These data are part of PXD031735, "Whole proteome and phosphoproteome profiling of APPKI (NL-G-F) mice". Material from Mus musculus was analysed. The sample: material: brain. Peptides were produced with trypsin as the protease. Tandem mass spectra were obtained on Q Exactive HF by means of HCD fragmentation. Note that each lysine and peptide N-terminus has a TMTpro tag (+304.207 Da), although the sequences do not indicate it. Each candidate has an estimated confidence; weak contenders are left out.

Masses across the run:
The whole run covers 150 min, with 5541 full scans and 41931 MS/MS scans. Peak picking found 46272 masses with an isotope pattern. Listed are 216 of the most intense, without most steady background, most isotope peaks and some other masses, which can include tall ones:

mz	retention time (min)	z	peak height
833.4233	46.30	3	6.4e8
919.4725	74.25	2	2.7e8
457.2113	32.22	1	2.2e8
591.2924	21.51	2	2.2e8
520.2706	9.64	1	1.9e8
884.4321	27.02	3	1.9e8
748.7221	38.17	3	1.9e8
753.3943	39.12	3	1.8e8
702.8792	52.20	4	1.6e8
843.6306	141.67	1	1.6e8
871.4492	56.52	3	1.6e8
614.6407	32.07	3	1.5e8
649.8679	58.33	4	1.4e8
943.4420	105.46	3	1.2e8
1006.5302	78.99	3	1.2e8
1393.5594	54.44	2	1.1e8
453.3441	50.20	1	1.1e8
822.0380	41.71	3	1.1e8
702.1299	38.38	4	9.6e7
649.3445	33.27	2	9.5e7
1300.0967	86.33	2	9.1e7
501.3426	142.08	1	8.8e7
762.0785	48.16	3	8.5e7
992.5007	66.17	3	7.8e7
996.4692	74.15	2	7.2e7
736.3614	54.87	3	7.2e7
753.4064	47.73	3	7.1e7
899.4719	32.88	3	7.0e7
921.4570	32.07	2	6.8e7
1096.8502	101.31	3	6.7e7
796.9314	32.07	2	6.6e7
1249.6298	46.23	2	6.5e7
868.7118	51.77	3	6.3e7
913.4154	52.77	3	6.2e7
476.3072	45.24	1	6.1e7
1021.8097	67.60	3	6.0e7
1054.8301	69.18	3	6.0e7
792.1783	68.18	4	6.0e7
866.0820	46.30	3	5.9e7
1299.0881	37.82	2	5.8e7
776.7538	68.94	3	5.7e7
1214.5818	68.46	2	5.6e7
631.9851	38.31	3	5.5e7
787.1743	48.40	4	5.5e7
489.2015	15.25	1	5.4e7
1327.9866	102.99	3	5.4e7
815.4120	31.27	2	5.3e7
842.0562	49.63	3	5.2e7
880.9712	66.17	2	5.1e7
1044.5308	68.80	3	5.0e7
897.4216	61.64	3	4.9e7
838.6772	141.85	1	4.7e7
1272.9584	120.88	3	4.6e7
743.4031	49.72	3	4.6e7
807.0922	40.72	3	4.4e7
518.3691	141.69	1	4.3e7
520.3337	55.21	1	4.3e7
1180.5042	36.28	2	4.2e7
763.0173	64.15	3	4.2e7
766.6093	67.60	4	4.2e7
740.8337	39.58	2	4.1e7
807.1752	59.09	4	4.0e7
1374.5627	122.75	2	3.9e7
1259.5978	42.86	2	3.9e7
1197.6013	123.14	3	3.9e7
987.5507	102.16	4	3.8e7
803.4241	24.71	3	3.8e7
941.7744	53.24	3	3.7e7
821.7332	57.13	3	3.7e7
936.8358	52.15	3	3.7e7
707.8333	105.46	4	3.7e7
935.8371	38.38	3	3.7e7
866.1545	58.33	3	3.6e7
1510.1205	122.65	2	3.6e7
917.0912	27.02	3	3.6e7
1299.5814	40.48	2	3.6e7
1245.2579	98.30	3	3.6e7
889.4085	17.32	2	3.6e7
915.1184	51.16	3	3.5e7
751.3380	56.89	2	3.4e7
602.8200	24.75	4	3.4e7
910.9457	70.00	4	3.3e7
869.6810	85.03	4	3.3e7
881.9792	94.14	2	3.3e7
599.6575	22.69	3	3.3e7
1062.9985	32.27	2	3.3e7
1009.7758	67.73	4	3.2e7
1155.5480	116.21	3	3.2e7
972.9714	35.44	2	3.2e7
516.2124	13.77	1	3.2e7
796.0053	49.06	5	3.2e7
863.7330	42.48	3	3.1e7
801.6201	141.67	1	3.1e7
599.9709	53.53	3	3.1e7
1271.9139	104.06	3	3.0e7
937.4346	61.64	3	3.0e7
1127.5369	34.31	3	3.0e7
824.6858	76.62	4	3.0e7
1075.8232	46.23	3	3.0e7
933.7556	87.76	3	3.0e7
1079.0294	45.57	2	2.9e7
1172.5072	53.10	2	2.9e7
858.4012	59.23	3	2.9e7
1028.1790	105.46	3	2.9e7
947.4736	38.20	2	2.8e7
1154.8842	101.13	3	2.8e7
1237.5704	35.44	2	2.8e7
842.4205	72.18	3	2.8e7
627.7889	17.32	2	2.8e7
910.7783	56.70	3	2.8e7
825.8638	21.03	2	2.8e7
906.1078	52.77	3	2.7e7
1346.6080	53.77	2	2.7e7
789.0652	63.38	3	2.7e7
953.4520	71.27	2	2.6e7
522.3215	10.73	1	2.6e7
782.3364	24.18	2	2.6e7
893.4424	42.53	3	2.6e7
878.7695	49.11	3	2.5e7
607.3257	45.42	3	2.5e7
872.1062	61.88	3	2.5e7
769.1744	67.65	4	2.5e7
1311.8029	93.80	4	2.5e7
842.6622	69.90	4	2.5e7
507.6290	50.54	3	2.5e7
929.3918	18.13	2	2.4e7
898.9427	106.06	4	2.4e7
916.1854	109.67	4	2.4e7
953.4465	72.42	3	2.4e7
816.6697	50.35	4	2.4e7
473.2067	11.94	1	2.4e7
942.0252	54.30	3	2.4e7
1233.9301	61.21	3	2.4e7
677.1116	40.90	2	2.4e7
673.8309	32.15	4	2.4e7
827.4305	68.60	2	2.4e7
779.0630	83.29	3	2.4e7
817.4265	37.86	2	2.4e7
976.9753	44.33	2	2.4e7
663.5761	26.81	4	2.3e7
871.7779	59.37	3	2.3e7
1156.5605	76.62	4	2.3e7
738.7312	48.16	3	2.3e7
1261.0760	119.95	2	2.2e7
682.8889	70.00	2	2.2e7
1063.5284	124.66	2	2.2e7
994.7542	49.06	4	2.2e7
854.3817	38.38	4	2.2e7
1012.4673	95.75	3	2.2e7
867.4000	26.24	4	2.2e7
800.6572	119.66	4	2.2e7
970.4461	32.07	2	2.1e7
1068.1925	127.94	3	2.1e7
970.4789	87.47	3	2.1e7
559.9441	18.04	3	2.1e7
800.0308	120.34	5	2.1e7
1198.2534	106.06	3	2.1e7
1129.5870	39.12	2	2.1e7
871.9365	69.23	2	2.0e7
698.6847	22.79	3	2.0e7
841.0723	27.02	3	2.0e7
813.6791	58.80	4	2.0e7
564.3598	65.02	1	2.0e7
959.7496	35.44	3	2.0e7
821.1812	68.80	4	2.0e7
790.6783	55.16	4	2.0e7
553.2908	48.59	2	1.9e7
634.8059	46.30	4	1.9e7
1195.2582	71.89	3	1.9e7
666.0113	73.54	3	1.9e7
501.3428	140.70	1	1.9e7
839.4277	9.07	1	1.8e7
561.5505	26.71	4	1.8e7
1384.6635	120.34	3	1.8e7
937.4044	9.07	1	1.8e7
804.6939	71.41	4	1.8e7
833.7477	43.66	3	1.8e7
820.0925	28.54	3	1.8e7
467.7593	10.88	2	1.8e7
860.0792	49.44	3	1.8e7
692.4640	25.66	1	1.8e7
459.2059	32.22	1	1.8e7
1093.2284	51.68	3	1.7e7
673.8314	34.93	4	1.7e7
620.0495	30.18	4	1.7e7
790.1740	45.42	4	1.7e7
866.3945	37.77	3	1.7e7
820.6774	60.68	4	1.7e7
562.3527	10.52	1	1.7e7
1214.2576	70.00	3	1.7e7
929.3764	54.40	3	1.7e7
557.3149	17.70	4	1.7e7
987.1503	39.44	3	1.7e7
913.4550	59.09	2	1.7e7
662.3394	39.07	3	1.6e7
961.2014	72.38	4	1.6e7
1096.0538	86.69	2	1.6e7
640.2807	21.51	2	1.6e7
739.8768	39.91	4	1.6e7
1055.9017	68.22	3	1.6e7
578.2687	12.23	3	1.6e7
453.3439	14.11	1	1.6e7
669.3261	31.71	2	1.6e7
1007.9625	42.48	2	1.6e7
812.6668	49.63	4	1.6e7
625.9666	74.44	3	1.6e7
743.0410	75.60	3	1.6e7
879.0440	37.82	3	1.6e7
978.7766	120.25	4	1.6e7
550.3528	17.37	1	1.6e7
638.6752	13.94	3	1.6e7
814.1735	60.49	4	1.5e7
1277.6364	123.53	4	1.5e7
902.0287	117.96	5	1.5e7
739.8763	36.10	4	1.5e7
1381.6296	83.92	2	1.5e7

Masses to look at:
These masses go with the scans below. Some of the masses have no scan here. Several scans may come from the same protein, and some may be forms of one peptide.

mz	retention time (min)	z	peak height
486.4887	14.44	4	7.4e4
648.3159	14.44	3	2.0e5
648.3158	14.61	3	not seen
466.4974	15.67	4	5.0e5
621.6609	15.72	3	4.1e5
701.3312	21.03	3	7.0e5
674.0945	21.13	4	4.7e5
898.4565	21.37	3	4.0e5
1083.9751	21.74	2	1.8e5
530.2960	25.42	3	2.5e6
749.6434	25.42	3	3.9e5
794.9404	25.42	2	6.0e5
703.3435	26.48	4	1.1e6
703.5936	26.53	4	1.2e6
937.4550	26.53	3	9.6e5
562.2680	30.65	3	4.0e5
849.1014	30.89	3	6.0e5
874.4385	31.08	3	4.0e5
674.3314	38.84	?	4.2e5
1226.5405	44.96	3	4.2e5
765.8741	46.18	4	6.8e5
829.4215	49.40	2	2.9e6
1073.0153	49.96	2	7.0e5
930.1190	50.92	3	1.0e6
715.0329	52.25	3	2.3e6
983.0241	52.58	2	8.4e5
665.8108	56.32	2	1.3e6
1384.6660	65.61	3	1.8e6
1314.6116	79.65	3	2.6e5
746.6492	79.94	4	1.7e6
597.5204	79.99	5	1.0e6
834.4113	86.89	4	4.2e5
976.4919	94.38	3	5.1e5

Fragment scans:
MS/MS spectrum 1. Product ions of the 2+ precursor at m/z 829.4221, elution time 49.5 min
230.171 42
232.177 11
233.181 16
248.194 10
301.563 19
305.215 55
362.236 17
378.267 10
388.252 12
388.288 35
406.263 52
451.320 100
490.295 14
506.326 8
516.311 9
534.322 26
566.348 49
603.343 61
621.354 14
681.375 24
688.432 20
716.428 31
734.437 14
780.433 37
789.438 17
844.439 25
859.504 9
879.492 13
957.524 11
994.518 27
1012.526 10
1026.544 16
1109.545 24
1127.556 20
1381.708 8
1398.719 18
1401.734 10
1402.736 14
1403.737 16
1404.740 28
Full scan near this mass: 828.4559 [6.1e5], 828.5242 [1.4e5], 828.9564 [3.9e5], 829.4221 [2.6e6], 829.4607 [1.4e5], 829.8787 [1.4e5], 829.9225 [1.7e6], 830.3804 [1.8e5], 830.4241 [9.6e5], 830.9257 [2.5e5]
Peak identities:
451.320	y1 +K
566.348	y2 +D
681.375	y3 +D
844.439	y4 +Y
957.524	y5 +I
406.263	b1 +T
534.322	b2 +Q
1026.544	y6-H3PO4
516.311	b2-H2O
603.343	b3-H3PO4
716.428	b4-H3PO4
879.492	b5-H3PO4
994.518	b6-H3PO4
1109.545	b7-H3PO4
378.267	a1
506.326	a2
780.433	precursor-H3PO4(2+)
305.215	intact tag
Best hit: TQS[Phospho]IYDDK 99%
Source protein: Excitatory amino acid transporter 2 (Slc1a2, P43006)

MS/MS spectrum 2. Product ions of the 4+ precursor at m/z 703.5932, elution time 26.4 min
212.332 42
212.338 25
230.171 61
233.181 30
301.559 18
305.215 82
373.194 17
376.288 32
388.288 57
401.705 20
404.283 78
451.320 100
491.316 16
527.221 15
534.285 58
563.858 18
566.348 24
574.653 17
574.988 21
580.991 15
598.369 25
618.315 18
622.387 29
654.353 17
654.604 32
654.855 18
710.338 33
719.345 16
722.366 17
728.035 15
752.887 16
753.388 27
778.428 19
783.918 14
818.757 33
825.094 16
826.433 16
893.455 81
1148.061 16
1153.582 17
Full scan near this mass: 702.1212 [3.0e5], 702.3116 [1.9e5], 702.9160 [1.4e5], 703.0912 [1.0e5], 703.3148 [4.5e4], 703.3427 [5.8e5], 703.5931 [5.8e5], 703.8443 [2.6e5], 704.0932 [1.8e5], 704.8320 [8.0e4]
Peak identities:
451.320	y1 +K
566.348	y2 +D
563.858	y4(2+) +KQ
404.283	b1 +V
491.316	b2 +S
778.428	b5 +GTE
893.455	b6 +D
618.315	b9(2+) +GER
598.369	y5-H3PO4(2+)
710.338	b11-H3PO4(2+)
376.288	a1
305.215	intact tag
Best hit: VSGTEDGERS[Phospho]DS[Phospho]KQDK isolated at M+1 99%
Source protein: Somatostatin receptor type 2 (Sstr2, P30875)

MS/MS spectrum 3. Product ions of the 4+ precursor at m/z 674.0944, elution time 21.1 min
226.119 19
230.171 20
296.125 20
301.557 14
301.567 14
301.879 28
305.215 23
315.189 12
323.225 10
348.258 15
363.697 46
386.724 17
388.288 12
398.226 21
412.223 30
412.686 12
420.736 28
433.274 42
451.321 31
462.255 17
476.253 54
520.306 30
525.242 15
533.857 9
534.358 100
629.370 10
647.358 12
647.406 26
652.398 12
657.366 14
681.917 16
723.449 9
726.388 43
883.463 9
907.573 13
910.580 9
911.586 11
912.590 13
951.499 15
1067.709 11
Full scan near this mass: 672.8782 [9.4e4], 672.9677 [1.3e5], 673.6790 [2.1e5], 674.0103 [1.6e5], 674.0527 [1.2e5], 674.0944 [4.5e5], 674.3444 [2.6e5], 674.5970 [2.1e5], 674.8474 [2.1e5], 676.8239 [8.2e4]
Peak identities:
451.321	y1 +K
1067.709	y4 +PSK
534.358	y4(2+)
647.406	y6(2+) +PE
433.274	b1 +Q
520.306	b2 +S
657.366	b3 +H
412.686	b4(2+) +S[Phospho]
525.242	b6(2+) +PQ
681.917	y7-H3PO4(2+)
726.388	b4-H3PO4
363.697	b4-H3PO4(2+)
412.223	b5-H3PO4(2+)
951.499	b6-H3PO4
476.253	b6-H3PO4(2+)
629.370	a3
226.119	int(PQ)
305.215	intact tag
Best hit: QSHS[Phospho]PQPSS[Phospho]PEPSKK 95%
Source protein: Junctophilin-1 (Jph1, Q9ET80)

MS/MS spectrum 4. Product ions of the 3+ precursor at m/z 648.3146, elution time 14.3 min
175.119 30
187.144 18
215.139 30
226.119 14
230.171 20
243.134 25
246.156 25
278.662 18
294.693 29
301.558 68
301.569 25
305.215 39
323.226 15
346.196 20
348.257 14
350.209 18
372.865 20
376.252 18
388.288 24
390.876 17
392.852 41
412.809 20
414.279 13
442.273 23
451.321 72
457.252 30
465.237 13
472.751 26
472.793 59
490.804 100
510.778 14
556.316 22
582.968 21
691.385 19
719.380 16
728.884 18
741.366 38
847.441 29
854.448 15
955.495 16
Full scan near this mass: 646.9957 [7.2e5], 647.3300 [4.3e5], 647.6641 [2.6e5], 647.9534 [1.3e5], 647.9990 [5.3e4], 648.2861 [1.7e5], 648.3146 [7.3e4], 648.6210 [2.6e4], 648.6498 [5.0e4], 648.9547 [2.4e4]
Peak identities:
451.321	y1 +K
294.693	y2(2+) +H
442.273	b1 +H
556.316	b3 +GG
278.662	b3(2+)
719.380	b4 +Y
847.441	b5 +Q
472.751	b6(2+) +P
350.209	y3-H2O(2+)
414.279	a1
691.385	a4
305.215	intact tag
Best hit: HGGYQPS[Phospho]DEHK 99%
Source protein: Creatine kinase B-type (Ckb, Q04447)

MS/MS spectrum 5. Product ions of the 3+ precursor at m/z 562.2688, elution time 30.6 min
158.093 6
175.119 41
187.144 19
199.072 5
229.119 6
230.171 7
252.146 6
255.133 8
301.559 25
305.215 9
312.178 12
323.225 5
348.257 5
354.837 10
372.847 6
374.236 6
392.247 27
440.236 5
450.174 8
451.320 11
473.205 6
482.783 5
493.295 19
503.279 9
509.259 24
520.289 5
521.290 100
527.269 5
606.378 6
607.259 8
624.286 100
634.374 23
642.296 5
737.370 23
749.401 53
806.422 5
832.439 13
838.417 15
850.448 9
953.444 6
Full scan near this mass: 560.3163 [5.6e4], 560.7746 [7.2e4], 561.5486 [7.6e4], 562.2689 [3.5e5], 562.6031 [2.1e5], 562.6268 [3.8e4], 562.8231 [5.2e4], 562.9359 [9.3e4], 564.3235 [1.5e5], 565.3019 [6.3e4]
Peak identities:
175.119	y1 +R
312.178	y2 +H
440.236	y3 +Q
392.247	b1 +S
521.290	b2 +E
634.374	b3 +L
749.401	b4 +D
850.448	b5 +T
158.093	y1-NH3
509.259	y4-H3PO4
255.133	y4-H3PO4(2+)
624.286	y5-H3PO4
737.370	y6-H3PO4
838.417	y7-H3PO4
953.444	y8-H3PO4
503.279	b2-H2O
832.439	b5-H2O
493.295	a2
606.378	a3
229.119	int(LD)
305.215	intact tag
Best hit: SELDTIDS[Phospho]QHR 99%
Source protein: Excitatory amino acid transporter 2 (Slc1a2, P43006)

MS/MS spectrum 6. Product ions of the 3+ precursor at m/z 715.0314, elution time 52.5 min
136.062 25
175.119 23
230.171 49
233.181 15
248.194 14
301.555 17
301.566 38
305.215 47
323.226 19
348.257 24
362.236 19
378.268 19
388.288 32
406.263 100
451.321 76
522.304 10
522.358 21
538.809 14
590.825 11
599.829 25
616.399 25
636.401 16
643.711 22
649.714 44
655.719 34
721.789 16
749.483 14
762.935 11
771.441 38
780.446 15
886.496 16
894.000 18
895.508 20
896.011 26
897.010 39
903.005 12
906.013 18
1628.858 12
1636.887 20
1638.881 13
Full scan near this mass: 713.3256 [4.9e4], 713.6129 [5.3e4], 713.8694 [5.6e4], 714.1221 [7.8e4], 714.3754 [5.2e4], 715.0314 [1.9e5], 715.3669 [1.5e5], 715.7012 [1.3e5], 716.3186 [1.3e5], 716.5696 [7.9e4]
Peak identities:
451.321	y1 +K
522.358	y2 +A
636.401	y3 +N
749.483	y4 +L
406.263	b1 +T
616.399	b3 +PL
886.496	b6-H3PO4
378.268	a1
305.215	intact tag
Best hit: TPLS[Phospho]NSRSS[Phospho]LNAK 20%; else TPLS[Phospho]NSRS[Phospho]SLNAK 20%; else TPLSNS[Phospho]RSS[Phospho]LNAK 20%; else TPLSNS[Phospho]RS[Phospho]SLNAK 15%
Localization is not certain.
Source protein: A-type voltage-gated potassium channel KCND2 (Kcnd2, Q9Z0V2), if the peptide is right

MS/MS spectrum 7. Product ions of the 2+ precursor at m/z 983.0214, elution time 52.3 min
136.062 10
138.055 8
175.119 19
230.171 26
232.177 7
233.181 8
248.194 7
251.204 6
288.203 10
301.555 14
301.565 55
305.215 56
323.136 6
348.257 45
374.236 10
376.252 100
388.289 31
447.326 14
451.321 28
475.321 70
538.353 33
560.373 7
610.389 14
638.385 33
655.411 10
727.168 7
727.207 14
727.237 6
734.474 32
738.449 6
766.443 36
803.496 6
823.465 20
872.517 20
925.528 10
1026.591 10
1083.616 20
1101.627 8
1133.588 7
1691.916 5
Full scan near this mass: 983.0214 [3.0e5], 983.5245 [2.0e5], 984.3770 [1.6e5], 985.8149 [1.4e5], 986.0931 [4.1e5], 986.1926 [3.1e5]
Peak identities:
538.353	y2 +KS
734.474	y4 +PV
376.252	b1 +A
475.321	b2 +V
638.385	b3 +Y
766.443	b4 +Q
823.465	b5 +G
803.496	y5-H3PO4
1101.627	y9-H3PO4
1133.588	b9-H3PO4
348.257	a1
447.326	a2
610.389	a3
738.449	a4
305.215	intact tag
Best hit: AVYQGPGSS[Phospho]PVKS 85%; else AVYQGPGS[Phospho]SPVKS 10%
Localization is not certain.
Source protein: Catechol O-methyltransferase (Comt, O88587)

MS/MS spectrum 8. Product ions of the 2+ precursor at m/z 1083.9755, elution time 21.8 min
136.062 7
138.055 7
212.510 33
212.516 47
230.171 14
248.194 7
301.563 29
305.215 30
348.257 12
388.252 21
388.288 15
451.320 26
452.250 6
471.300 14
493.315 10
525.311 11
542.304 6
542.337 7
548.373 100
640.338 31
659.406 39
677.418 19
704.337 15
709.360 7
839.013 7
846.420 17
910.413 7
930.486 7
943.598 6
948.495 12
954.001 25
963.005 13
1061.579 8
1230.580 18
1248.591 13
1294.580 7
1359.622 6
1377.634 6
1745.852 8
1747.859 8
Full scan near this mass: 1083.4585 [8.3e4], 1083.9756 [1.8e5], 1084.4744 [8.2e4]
Peak identities:
451.320	y1 +K
548.373	y2 +P
677.418	y3 +E
452.250	b1 +M[Oxidation]
704.337	b3 +HD
659.406	y3-H2O
948.495	y6-H3PO4
1061.579	y7-H3PO4
525.311	b2-CH4SO
640.338	b3-CH4SO
910.413	b5-H3PO4
305.215	intact tag
Best hit: M[Oxidation]HDS[Phospho]HLSS[Phospho]DEPK 50%; else M[Oxidation]HDS[Phospho]HLS[Phospho]SDEPK 45%
Localization is not certain.
Source protein: Excitatory amino acid transporter 2 (Slc1a2, P43006)

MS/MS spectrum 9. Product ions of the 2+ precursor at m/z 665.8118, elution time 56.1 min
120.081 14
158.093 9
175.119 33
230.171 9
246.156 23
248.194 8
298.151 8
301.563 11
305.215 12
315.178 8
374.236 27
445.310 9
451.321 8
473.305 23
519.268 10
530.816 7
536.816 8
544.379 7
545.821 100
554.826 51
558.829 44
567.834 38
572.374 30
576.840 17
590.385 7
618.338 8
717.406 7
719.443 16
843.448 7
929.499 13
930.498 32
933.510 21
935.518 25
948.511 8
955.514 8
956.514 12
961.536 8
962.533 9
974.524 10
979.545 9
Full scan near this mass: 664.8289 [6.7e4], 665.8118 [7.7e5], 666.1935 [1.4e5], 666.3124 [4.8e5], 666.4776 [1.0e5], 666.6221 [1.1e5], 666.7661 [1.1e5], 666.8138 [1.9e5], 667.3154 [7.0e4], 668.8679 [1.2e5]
Peak identities:
175.119	y1 +R
246.156	y2 +A
158.093	y1-NH3
315.178	y3-H3PO4
473.305	b2-H3PO4
572.374	b3-H3PO4
719.443	b4-H3PO4
120.081	imm F
305.215	intact tag
Best hit: S[Phospho]VVFTS[Phospho]AR 65%; else S[Phospho]VVFT[Phospho]SAR 30%
Localization is not certain.
Source protein: Carbonic anhydrase 14 (Ca14, Q9WVT6)

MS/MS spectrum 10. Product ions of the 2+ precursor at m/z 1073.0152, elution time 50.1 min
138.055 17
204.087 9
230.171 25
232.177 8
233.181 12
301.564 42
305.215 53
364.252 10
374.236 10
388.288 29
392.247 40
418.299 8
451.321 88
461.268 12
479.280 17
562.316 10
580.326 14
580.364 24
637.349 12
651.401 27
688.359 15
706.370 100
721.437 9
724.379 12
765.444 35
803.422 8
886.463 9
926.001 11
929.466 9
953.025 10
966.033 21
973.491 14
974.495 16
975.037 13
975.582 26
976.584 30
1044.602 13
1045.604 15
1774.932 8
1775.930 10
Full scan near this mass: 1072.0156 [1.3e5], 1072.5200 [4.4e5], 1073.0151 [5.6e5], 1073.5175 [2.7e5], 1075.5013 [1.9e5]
Peak identities:
451.321	y1 +K
580.364	y2 +E
651.401	y3 +A
765.444	y4 +N
975.582	y6 +PI
392.247	b1 +S
479.280	b2 +S
580.326	b3 +T
637.349	b4 +G
724.379	b5 +S
1044.602	y7-H3PO4
461.268	b2-H2O
562.316	b3-H2O
706.370	b5-H2O
803.422	b6-H2O
364.252	a1
305.215	intact tag
976.584	y6 isotope
1045.604	y7-H3PO4 isotope
Best hit: SSTGSPT[Phospho]S[Phospho]PINAEK isolated at M+1 80%; else SSTGS[Phospho]PTS[Phospho]PINAEK isolated at M+1 20%
Localization is not certain.
Source protein: Myosin light chain kinase, smooth muscle (Mylk, Q6PDN3)

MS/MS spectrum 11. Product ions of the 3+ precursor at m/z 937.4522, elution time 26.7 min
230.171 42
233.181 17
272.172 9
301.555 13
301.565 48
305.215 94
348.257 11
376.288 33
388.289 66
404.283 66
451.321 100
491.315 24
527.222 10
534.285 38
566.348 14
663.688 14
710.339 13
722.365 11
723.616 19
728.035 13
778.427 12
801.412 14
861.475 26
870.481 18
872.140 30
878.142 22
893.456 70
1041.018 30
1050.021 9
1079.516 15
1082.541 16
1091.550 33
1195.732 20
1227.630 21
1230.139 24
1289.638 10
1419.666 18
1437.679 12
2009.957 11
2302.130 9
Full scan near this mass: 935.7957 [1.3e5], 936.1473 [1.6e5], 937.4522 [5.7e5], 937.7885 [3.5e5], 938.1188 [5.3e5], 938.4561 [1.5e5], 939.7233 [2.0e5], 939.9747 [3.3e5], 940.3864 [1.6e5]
Peak identities:
451.321	y1 +K
566.348	y2 +D
404.283	b1 +V
491.315	b2 +S
778.427	b5 +GTE
893.456	b6 +D
1079.516	b8 +GE
1195.732	y5-H3PO4
1419.666	b11-H3PO4
710.339	b11-H3PO4(2+)
376.288	a1
305.215	intact tag
Best hit: VSGTEDGERS[Phospho]DS[Phospho]KQDK 99%
Source protein: Somatostatin receptor type 2 (Sstr2, P30875)

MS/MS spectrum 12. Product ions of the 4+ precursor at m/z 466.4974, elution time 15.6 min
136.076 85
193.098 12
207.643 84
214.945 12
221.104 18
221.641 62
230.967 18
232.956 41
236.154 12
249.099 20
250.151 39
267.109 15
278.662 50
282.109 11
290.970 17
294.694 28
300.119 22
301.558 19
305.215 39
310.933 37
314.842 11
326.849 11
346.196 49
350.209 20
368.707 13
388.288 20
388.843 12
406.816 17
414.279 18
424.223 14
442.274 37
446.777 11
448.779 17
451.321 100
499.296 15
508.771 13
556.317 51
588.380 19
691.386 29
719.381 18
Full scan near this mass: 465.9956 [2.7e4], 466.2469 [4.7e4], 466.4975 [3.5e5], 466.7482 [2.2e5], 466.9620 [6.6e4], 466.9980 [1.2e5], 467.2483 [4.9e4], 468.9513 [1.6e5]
Relative to scan 4, the neutral mass is about 79.96 Da lighter. The peaks in common include scan 4's b1, b3, b3(2+), b4, y1 and y2(2+).
Peak identities:
451.321	y1 +K
588.380	y2 +H
294.694	y2(2+)
508.771	y6(2+)
442.274	b1 +H
221.641	b1(2+)
499.296	b2 +G
250.151	b2(2+)
556.317	b3 +G
278.662	b3(2+)
719.381	b4 +Y
424.223	b5(2+) +Q
350.209	y3-H2O(2+)
414.279	a1
691.386	a4
249.099	int(EH-H2O)
267.109	int(EH)
282.109	int(PSD-H2O)
300.119	int(PSD)
136.076	imm Y
305.215	intact tag
Best hit: HGGYQPSDEHK 99%
Source protein: Creatine kinase B-type (Ckb, Q04447)

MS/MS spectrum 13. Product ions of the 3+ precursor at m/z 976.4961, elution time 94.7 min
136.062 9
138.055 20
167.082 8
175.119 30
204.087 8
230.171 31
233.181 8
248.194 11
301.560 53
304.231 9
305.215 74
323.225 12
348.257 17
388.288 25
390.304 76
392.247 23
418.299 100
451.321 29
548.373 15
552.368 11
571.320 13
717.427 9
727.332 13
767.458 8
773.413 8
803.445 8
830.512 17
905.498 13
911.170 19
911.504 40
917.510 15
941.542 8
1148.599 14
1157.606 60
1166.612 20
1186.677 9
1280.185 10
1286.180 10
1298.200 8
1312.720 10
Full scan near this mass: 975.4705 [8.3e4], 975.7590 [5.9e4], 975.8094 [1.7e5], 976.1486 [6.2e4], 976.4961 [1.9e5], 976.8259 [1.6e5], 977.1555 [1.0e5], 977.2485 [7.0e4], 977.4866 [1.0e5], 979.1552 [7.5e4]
Peak identities:
175.119	y1 +R
717.427	y6
830.512	y7 +L
1186.677	y10 +VQE
418.299	b1 +I
941.542	y8-H2O
1312.720	y12-H3PO4
803.445	y14-H3PO4(2+)
390.304	a1
305.215	intact tag
Best hit: IPNANVSGS[Phospho]HRGS[Phospho]VQELSTIQIR 45%; else IPNANVS[Phospho]GSHRGS[Phospho]VQELSTIQIR 40%
Localization is not certain.
Source protein: A-type voltage-gated potassium channel KCND2 (Kcnd2, Q9Z0V2)

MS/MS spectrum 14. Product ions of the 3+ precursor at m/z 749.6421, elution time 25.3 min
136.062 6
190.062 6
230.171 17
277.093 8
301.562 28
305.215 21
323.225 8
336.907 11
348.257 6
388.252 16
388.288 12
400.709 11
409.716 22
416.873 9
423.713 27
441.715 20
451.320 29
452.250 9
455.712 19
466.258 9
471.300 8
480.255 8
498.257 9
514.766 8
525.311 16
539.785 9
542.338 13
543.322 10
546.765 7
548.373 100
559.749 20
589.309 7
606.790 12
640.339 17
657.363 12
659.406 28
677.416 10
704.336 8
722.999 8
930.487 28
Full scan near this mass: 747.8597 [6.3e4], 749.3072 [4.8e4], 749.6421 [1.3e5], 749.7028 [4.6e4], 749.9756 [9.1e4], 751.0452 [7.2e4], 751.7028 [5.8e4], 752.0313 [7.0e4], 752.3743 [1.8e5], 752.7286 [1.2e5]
Peak identities:
451.320	y1 +K
548.373	y2 +P
677.416	y3 +E
452.250	b1 +M[Oxidation]
589.309	b2 +H
704.336	b3 +D
659.406	y3-H2O
525.311	b2-CH4SO
640.339	b3-CH4SO
455.712	b5-H3PO4(2+)
305.215	intact tag
Best hit: M[Oxidation]HDS[Phospho]HLS[Phospho]S[Phospho]DEPK 90%
Source protein: Excitatory amino acid transporter 2 (Slc1a2, P43006)

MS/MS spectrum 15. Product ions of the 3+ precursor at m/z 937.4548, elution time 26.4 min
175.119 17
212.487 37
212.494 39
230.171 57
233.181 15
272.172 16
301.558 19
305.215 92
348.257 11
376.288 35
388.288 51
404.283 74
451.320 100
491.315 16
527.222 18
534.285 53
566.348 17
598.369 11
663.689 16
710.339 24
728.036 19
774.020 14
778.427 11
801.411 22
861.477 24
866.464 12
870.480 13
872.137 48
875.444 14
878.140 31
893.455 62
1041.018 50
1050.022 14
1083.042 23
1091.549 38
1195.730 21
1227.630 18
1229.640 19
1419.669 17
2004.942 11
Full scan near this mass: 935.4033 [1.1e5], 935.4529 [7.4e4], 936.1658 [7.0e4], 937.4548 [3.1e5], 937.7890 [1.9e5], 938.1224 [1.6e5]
The same precursor as scan 11 and at about the same time. Shared peaks include that scan's b1, b2, b5, b6, y1 and y2.
Peak identities:
451.320	y1 +K
566.348	y2 +D
774.020	y14(3+)
404.283	b1 +V
491.315	b2 +S
778.427	b5 +GTE
893.455	b6 +D
1195.730	y5-H3PO4
598.369	y5-H3PO4(2+)
875.444	b6-H2O
1419.669	b11-H3PO4
710.339	b11-H3PO4(2+)
376.288	a1
305.215	intact tag
Best hit: VSGTEDGERS[Phospho]DS[Phospho]KQDK 85%; else VSGT[Phospho]EDGERSDS[Phospho]KQDK 10%
Localization is not certain.
Source protein: Somatostatin receptor type 2 (Sstr2, P30875)

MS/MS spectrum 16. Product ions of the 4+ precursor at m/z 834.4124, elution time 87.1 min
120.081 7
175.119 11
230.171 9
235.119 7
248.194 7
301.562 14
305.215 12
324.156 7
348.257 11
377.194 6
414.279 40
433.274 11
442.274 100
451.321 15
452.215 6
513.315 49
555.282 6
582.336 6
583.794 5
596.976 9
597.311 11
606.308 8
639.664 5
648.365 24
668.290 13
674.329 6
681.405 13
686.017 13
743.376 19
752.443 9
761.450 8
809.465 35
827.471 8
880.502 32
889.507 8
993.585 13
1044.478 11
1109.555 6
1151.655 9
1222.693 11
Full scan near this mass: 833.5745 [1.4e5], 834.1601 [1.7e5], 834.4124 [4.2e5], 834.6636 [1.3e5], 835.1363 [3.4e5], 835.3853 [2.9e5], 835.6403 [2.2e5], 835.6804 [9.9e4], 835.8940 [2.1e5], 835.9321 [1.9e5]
Peak identities:
175.119	y1 +R
513.315	y5
442.274	b1 +H
582.336	y6-H3PO4
681.405	y7-H3PO4
752.443	y8-H3PO4
809.465	y9-H3PO4
880.502	y10-H3PO4
993.585	y11-H3PO4
1151.655	y13-H3PO4
1222.693	y14-H3PO4
414.279	a1
235.119	int(PH)
324.156	int(PPE)
452.215	int(PPEQ)
305.215	intact tag
Best hit: HPPEQTNGVHT[Phospho]PPHVASALAGAVS[Phospho]PGALR isolated at M+2 65%; else HPPEQT[Phospho]NGVHTPPHVASALAGAVS[Phospho]PGALR isolated at M+2 10%
Localization is not certain.
Source protein: F-box only protein 42 (Fbxo42, Q6PDJ6), if the peptide is right

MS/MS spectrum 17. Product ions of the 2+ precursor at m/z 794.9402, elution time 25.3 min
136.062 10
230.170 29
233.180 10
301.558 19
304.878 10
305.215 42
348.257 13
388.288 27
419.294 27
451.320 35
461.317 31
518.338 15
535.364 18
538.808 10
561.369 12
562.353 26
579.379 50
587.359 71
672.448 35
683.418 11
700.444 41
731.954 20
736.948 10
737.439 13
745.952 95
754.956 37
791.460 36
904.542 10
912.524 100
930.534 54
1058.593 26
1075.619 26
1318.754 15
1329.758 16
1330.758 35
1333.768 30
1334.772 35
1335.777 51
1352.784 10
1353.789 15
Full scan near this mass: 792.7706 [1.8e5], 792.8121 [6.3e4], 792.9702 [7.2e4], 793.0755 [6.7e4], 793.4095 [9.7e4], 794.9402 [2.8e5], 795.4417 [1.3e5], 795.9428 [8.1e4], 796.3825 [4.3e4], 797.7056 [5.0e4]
Peak identities:
451.320	y1 +K
579.379	y2 +Q
791.460	y4 +PD
904.542	y5 +L
461.317	b1 +R
518.338	b2 +G
561.369	y2-H2O
562.353	y2-NH3
587.359	b3-H3PO4
700.444	b4-H3PO4
912.524	b6-H3PO4
745.952	precursor-H3PO4(2+)
305.215	intact tag
Best hit: RGS[Phospho]LPDQK 99%
Source protein: F-box only protein 42 (Fbxo42, Q6PDJ6)

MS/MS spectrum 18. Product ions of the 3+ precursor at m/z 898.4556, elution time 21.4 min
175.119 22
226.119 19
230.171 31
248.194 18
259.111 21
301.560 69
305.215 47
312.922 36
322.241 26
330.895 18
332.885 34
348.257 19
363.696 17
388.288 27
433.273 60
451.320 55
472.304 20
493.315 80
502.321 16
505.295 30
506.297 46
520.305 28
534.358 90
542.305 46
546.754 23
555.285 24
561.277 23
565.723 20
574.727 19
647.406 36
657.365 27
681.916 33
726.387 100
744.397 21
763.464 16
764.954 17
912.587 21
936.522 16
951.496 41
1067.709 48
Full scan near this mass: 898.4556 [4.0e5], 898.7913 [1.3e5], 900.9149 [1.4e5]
The same neutral mass as scan 3, in a different charge state and at about the same time. Shared peaks include that scan's b1, b2, b3, y1, y4, y4(2+) and y6(2+).
Peak identities:
451.320	y1 +K
1067.709	y4 +PSK
534.358	y4(2+)
647.406	y6(2+) +PE
433.273	b1 +Q
520.305	b2 +S
657.365	b3 +H
681.916	y7-H3PO4(2+)
726.387	b4-H3PO4
363.696	b4-H3PO4(2+)
951.496	b6-H3PO4
305.215	intact tag
Best hit: QSHS[Phospho]PQPSS[Phospho]PEPSKK 85%; else QSHS[Phospho]PQPS[Phospho]SPEPSKK 5%
Localization is not certain.
Source protein: Junctophilin-1 (Jph1, Q9ET80)

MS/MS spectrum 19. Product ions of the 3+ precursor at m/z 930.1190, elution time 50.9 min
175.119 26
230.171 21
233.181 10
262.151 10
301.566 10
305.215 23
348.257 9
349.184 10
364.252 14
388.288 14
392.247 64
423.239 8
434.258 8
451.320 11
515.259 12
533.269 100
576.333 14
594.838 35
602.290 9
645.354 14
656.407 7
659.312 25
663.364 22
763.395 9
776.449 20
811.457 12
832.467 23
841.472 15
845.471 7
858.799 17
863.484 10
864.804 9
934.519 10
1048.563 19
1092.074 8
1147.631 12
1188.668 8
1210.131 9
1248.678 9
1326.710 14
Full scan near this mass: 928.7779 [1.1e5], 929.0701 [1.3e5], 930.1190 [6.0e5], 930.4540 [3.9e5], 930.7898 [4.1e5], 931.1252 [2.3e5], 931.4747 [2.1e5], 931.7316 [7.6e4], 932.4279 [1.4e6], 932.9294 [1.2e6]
Peak identities:
175.119	y1 +R
262.151	y2 +S
349.184	y3 +S
533.269	y5 +PS
392.247	b1 +S
576.333	b3 +PS
663.364	b4 +S
776.449	b5 +L
863.484	b6 +S
934.519	b7 +A
1048.563	b8 +N
1147.631	b9 +V
1248.678	b10 +T
515.259	y5-H2O
602.290	y6-H3PO4
659.312	y7-H3PO4
1188.668	y9-H3PO4
594.838	y9-H3PO4(2+)
645.354	b4-H2O
845.471	b6-H2O
364.252	a1
305.215	intact tag
Best hit: SPSSLSANVTSS[Phospho]PKGS[Phospho]PSSSR 85%; else SPSSLSANVTS[Phospho]SPKGS[Phospho]PSSSR 10%
Localization is not certain.
Source protein: Ubiquitin carboxyl-terminal hydrolase 32 (Usp32, F8VPZ3)

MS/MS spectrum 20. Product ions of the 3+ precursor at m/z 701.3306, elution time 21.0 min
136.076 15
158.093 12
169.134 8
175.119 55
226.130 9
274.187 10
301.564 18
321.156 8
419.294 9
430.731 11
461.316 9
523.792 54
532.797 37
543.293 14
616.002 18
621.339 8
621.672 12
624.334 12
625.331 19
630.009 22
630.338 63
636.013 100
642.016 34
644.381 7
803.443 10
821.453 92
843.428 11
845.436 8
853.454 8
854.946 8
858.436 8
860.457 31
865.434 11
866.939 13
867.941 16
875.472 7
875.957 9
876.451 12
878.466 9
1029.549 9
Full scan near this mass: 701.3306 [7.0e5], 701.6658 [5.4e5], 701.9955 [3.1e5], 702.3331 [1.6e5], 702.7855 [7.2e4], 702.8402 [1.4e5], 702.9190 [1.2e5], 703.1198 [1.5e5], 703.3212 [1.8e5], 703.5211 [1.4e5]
Peak identities:
175.119	y1 +R
625.331	y5
821.453	y7 +PV
461.316	b1 +R
158.093	y1-NH3
321.156	y2-NH3
803.443	y7-H2O
523.792	y9-H3PO4(2+)
644.381	b3-H3PO4
860.457	b5-H3PO4
430.731	b5-H3PO4(2+)
136.076	imm Y
Best hit: RNS[Phospho]TDS[Phospho]RPVSVTYR 70%; else RNST[Phospho]DS[Phospho]RPVSVTYR 20%
Localization is not certain.
Source protein: WD repeat-containing protein 20 (Wdr20, Q3UWE6)

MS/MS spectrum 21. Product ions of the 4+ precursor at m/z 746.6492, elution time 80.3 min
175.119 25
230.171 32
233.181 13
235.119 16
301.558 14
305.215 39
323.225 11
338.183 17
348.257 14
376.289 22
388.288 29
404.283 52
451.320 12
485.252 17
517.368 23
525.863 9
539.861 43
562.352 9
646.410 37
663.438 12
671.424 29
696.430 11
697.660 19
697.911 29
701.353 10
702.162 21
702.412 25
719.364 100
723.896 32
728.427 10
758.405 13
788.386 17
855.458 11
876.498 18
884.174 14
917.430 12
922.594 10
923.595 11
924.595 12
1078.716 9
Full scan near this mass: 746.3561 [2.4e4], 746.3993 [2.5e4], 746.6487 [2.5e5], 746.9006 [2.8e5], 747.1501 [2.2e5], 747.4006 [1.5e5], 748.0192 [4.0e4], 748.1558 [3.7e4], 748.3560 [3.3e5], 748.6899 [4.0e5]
Peak identities:
175.119	y1 +R
338.183	y2 +Y
485.252	y3 +F
719.364	y5 +PH
404.283	b1 +V
517.368	b2 +L
646.410	b3 +E
1078.716	b4 +K
539.861	b4(2+)
788.386	y6-H3PO4
917.430	y7-H3PO4
723.896	y9-H3PO4(2+)
671.424	b7-H3PO4(2+)
376.289	a1
235.119	int(PH)
562.352	int(EK)
305.215	intact tag
Best hit: VLEKPPS[Phospho]PKES[Phospho]PHFYR 99%
Source protein: Junctophilin-1 (Jph1, Q9ET80)

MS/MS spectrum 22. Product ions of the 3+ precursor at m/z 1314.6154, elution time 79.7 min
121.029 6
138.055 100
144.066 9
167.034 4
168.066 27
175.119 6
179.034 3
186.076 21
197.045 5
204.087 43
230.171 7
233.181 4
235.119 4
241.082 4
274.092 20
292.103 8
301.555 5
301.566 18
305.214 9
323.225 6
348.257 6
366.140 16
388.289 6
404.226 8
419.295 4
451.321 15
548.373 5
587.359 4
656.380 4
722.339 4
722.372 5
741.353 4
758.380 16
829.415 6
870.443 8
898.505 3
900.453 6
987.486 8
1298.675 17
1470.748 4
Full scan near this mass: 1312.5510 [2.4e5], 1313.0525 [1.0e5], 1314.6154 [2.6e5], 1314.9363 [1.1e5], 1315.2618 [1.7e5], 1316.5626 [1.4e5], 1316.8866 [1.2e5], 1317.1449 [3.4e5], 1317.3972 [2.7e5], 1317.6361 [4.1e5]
Peak identities:
175.119	y1 +R
404.226	y4 +AGT
758.380	y8
829.415	y9 +A
900.453	y10 +A
987.486	y11 +S
1298.675	y14 +PTL
1470.748	y16 +AT
741.353	y8-NH3
587.359	b3-H3PO4
305.214	intact tag
Best hit: RGS[Phospho]SLEEM[Oxidation]TGVSAGVEGS[Phospho]QQATPTLSAAPAGEAGTR isolated at M+1 15%; else RGS[Phospho]SLEEM[Oxidation]TGVS[Phospho]AGVEGSQQATPTLSAAPAGEAGTR isolated at M+1 10%; else RGS[Phospho]SLEEM[Oxidation]TGVSAGVEGSQQAT[Phospho]PTLSAAPAGEAGTR isolated at M+1 10%; else RGSSLEEM[Oxidation]TGVS[Phospho]AGVEGS[Phospho]QQATPTLSAAPAGEAGTR isolated at M+1 5%
Localization is not certain.
Source protein: Microtubule-associated tumor suppressor candidate 2 homolog (Mtus2, Q3UHD3), if the peptide is right

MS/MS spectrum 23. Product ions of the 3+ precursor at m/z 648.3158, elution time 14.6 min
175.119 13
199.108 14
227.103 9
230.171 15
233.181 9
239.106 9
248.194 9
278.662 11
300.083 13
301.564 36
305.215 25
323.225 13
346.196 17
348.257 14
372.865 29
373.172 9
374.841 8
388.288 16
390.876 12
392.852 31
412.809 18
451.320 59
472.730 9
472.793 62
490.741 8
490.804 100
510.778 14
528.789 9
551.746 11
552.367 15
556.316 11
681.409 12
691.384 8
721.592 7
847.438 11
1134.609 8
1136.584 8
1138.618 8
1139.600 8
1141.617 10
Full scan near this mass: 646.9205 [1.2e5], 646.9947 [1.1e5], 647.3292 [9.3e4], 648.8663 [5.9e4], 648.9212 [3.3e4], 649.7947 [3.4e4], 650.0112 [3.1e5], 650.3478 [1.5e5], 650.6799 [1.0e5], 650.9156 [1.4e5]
Same precursor as scan 4 and at about the same time. The peaks in common include that scan's b3, b3(2+), b5 and y1.
Peak identities:
451.320	y1 +K
556.316	b3 +HGG
278.662	b3(2+)
847.438	b5 +YQ
305.215	intact tag
Best hit: HGGYQPS[Phospho]DEHK 80%; else HGGY[Phospho]QPSDEHK 10%
Localization is not certain.
Source protein: Creatine kinase B-type (Ckb, Q04447)

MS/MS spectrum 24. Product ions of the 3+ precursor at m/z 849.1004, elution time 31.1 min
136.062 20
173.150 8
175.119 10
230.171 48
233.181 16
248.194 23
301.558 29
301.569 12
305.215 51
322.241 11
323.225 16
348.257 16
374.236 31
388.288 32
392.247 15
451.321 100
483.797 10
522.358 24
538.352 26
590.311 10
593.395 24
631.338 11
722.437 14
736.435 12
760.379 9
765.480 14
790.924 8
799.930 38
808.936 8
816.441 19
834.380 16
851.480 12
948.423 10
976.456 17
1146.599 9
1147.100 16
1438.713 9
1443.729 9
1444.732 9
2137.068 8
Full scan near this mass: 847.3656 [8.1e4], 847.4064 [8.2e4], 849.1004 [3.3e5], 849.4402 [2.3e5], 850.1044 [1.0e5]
Peak identities:
451.321	y1 +K
522.358	y2 +A
593.395	y3 +A
722.437	y4 +E
851.480	y5 +E
736.435	y8(2+) +STK
631.338	b3-H3PO4
760.379	b4-H3PO4
976.456	b6-H3PO4
816.441	precursor-H3PO4(3+)
305.215	intact tag
Best hit: S[Phospho]QEETDSTKEEAAK 95%
Source protein: Secretogranin-3 (Scg3, P47867)

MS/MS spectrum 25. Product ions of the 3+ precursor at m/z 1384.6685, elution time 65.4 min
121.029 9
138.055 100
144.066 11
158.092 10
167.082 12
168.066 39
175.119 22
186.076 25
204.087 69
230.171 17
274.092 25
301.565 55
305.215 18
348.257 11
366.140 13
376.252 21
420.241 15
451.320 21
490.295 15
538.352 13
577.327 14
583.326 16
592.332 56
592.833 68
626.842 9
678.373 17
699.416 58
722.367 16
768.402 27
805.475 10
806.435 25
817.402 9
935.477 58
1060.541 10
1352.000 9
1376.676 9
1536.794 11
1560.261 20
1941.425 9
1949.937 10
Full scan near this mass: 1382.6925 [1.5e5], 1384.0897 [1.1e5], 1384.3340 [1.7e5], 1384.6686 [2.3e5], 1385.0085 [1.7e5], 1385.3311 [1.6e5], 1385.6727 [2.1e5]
Peak identities:
175.119	y1 +R
699.416	y7
592.332	y12(2+)
376.252	b1 +A
490.295	b2 +N
577.327	b3 +S
678.373	b4 +T
806.435	b5 +Q
935.477	b6 +E
158.092	y1-NH3
583.326	y12-H2O(2+)
626.842	y13-H3PO4(2+)
768.402	y16-H3PO4(2+)
1060.541	y22-H3PO4(2+)
348.257	a1
305.215	intact tag
592.833	y12(2+) isotope
Best hit: ANSTQEPSQQPASSGASPLSASEGPES[Phospho]PGSSRPSVAGLR isolated at M+2 70%; else ANSTQEPSQQPASSGASPLSASEGPESPGS[Phospho]SRPSVAGLR isolated at M+2 5%; else ANSTQEPSQQPASSGASPLSASEGPESPGSS[Phospho]RPSVAGLR isolated at M+2 5%
Localization is not certain.
Source protein: PDZ and LIM domain protein 5 (Pdlim5, Q8CI51)

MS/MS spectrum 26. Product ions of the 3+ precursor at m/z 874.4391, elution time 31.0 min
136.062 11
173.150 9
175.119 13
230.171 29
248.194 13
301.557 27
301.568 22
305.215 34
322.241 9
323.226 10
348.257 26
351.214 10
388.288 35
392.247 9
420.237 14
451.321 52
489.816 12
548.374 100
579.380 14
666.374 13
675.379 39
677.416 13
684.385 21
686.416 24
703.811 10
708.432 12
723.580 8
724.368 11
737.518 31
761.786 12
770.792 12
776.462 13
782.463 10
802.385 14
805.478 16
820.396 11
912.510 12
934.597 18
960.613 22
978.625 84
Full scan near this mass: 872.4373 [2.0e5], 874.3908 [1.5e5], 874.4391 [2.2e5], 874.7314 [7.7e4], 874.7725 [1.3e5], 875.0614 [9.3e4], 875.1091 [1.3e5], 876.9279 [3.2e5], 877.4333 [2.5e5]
Peak identities:
451.321	y1 +K
548.374	y2 +P
737.518	b1 +K
724.368	y10-H3PO4(2+)
978.625	b4-H3PO4
489.816	b4-H3PO4(2+)
708.432	b8-H3PO4(2+)
351.214	int(PPR)
305.215	intact tag
Best hit: KGTT[Phospho]PPRSPES[Phospho]S[Phospho]PK 45%; else KGTT[Phospho]PPRS[Phospho]PESS[Phospho]PK 15%
Localization is not certain.
Source protein: Junctophilin-1 (Jph1, Q9ET80), if the peptide is right

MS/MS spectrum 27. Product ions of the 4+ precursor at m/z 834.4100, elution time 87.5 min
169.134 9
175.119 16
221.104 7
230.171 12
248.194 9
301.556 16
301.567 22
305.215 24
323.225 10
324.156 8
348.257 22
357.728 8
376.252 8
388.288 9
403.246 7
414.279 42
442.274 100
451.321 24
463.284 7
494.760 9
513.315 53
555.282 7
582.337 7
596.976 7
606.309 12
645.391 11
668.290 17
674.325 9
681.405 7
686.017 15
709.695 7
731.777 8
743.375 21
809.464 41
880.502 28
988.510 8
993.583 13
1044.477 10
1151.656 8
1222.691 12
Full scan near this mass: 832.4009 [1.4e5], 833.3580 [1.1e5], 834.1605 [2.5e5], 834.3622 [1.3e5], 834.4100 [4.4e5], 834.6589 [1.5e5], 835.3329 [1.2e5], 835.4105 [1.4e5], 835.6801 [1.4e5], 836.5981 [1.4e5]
Peak identities:
175.119	y1 +R
513.315	y5
442.274	b1 +H
582.337	y6-H3PO4
681.405	y7-H3PO4
809.464	y9-H3PO4
880.502	y10-H3PO4
993.583	y11-H3PO4
1151.656	y13-H3PO4
1222.691	y14-H3PO4
414.279	a1
324.156	int(PPE)
305.215	intact tag
Best hit: HPPEQTNGVHT[Phospho]PPHVASALAGAVS[Phospho]PGALR isolated at M+2 75%; else HPPEQT[Phospho]NGVHTPPHVASALAGAVS[Phospho]PGALR isolated at M+2 15%
Localization is not certain.
Source protein: F-box only protein 42 (Fbxo42, Q6PDJ6)

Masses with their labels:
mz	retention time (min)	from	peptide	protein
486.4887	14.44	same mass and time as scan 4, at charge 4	HGGYQPS[Phospho]DEHK	Ckb
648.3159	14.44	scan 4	HGGYQPS[Phospho]DEHK	Ckb
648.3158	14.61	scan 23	HGGYQPS[Phospho]DEHK (site uncertain)	Ckb
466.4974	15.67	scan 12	HGGYQPSDEHK	Ckb
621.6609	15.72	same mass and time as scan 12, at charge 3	HGGYQPSDEHK	Ckb
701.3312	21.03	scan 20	RNS[Phospho]TDS[Phospho]RPVSVTYR (site uncertain)	Wdr20
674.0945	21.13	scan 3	QSHS[Phospho]PQPSS[Phospho]PEPSKK	Jph1
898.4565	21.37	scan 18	QSHS[Phospho]PQPSS[Phospho]PEPSKK (site uncertain)	Jph1
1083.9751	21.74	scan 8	M[Oxidation]HDS[Phospho]HLSS[Phospho]DEPK (site uncertain)	Slc1a2
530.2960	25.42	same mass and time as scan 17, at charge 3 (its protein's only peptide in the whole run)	RGS[Phospho]LPDQK	Fbxo42 (rests on one peptide)
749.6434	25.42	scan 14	M[Oxidation]HDS[Phospho]HLS[Phospho]S[Phospho]DEPK	Slc1a2
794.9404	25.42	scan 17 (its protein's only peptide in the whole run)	RGS[Phospho]LPDQK	Fbxo42 (rests on one peptide)
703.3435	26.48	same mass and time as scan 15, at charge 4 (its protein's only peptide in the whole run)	VSGTEDGERS[Phospho]DS[Phospho]KQDK (site uncertain)	Sstr2 (rests on one peptide)
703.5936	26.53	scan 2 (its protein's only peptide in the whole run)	VSGTEDGERS[Phospho]DS[Phospho]KQDK isolated at M+1	Sstr2 (rests on one peptide)
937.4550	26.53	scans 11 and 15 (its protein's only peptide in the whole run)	VSGTEDGERS[Phospho]DS[Phospho]KQDK	Sstr2 (rests on one peptide)
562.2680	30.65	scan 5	SELDTIDS[Phospho]QHR	Slc1a2
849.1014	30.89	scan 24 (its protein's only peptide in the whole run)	S[Phospho]QEETDSTKEEAAK	Scg3 (rests on one peptide)
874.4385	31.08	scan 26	KGTT[Phospho]PPRSPES[Phospho]S[Phospho]PK (only a guess)	Jph1, if the peptide is right
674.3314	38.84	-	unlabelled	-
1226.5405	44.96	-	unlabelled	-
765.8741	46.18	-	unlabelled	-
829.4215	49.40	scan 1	TQS[Phospho]IYDDK	Slc1a2
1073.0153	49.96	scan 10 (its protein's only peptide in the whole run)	SSTGSPT[Phospho]S[Phospho]PINAEK isolated at M+1 (site uncertain)	Mylk (rests on one peptide)
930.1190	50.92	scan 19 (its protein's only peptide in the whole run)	SPSSLSANVTSS[Phospho]PKGS[Phospho]PSSSR (site uncertain)	Usp32 (rests on one peptide)
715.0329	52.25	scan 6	TPLS[Phospho]NSRSS[Phospho]LNAK (only a guess)	Kcnd2, if the peptide is right
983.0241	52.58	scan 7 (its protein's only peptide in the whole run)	AVYQGPGSS[Phospho]PVKS (site uncertain)	Comt (rests on one peptide)
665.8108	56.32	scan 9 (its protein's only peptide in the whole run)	S[Phospho]VVFTS[Phospho]AR (site uncertain)	Ca14 (rests on one peptide)
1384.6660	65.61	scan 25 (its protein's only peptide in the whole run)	ANSTQEPSQQPASSGASPLSASEGPES[Phospho]PGSSRPSVAGLR isolated at M+2 (site uncertain)	Pdlim5 (rests on one peptide)
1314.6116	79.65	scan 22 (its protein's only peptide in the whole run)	RGS[Phospho]SLEEM[Oxidation]TGVSAGVEGS[Phospho]QQATPTLSAAPAGEAGTR isolated at M+1 (only a guess)	Mtus2, if the peptide is right (rests on one peptide)
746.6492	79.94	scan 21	VLEKPPS[Phospho]PKES[Phospho]PHFYR	Jph1
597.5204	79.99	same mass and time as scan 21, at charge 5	VLEKPPS[Phospho]PKES[Phospho]PHFYR	Jph1
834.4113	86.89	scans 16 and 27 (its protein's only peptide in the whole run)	HPPEQTNGVHT[Phospho]PPHVASALAGAVS[Phospho]PGALR isolated at M+2 (site uncertain)	Fbxo42 (rests on one peptide)
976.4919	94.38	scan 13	IPNANVSGS[Phospho]HRGS[Phospho]VQELSTIQIR (site uncertain)	Kcnd2

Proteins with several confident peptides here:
- Scans 1, 5, 8 and 14: 3 peptides of Excitatory amino acid transporter 2 (Slc1a2, P43006). These scans cover residues 18-29, 498-508 and 518-525 of its 572 residues.
- Scans 3, 18 and 21: 2 peptides of Junctophilin-1 (Jph1, Q9ET80). These scans cover residues 442-457 and 472-486 of its 660 residues. Scan 26 may belong here too.
- Scans 17 and 27: 2 peptides of F-box only protein 42 (Fbxo42, Q6PDJ6). These scans cover residues 486-493 and 529-557 of its 717 residues. Scan 16 may belong here too.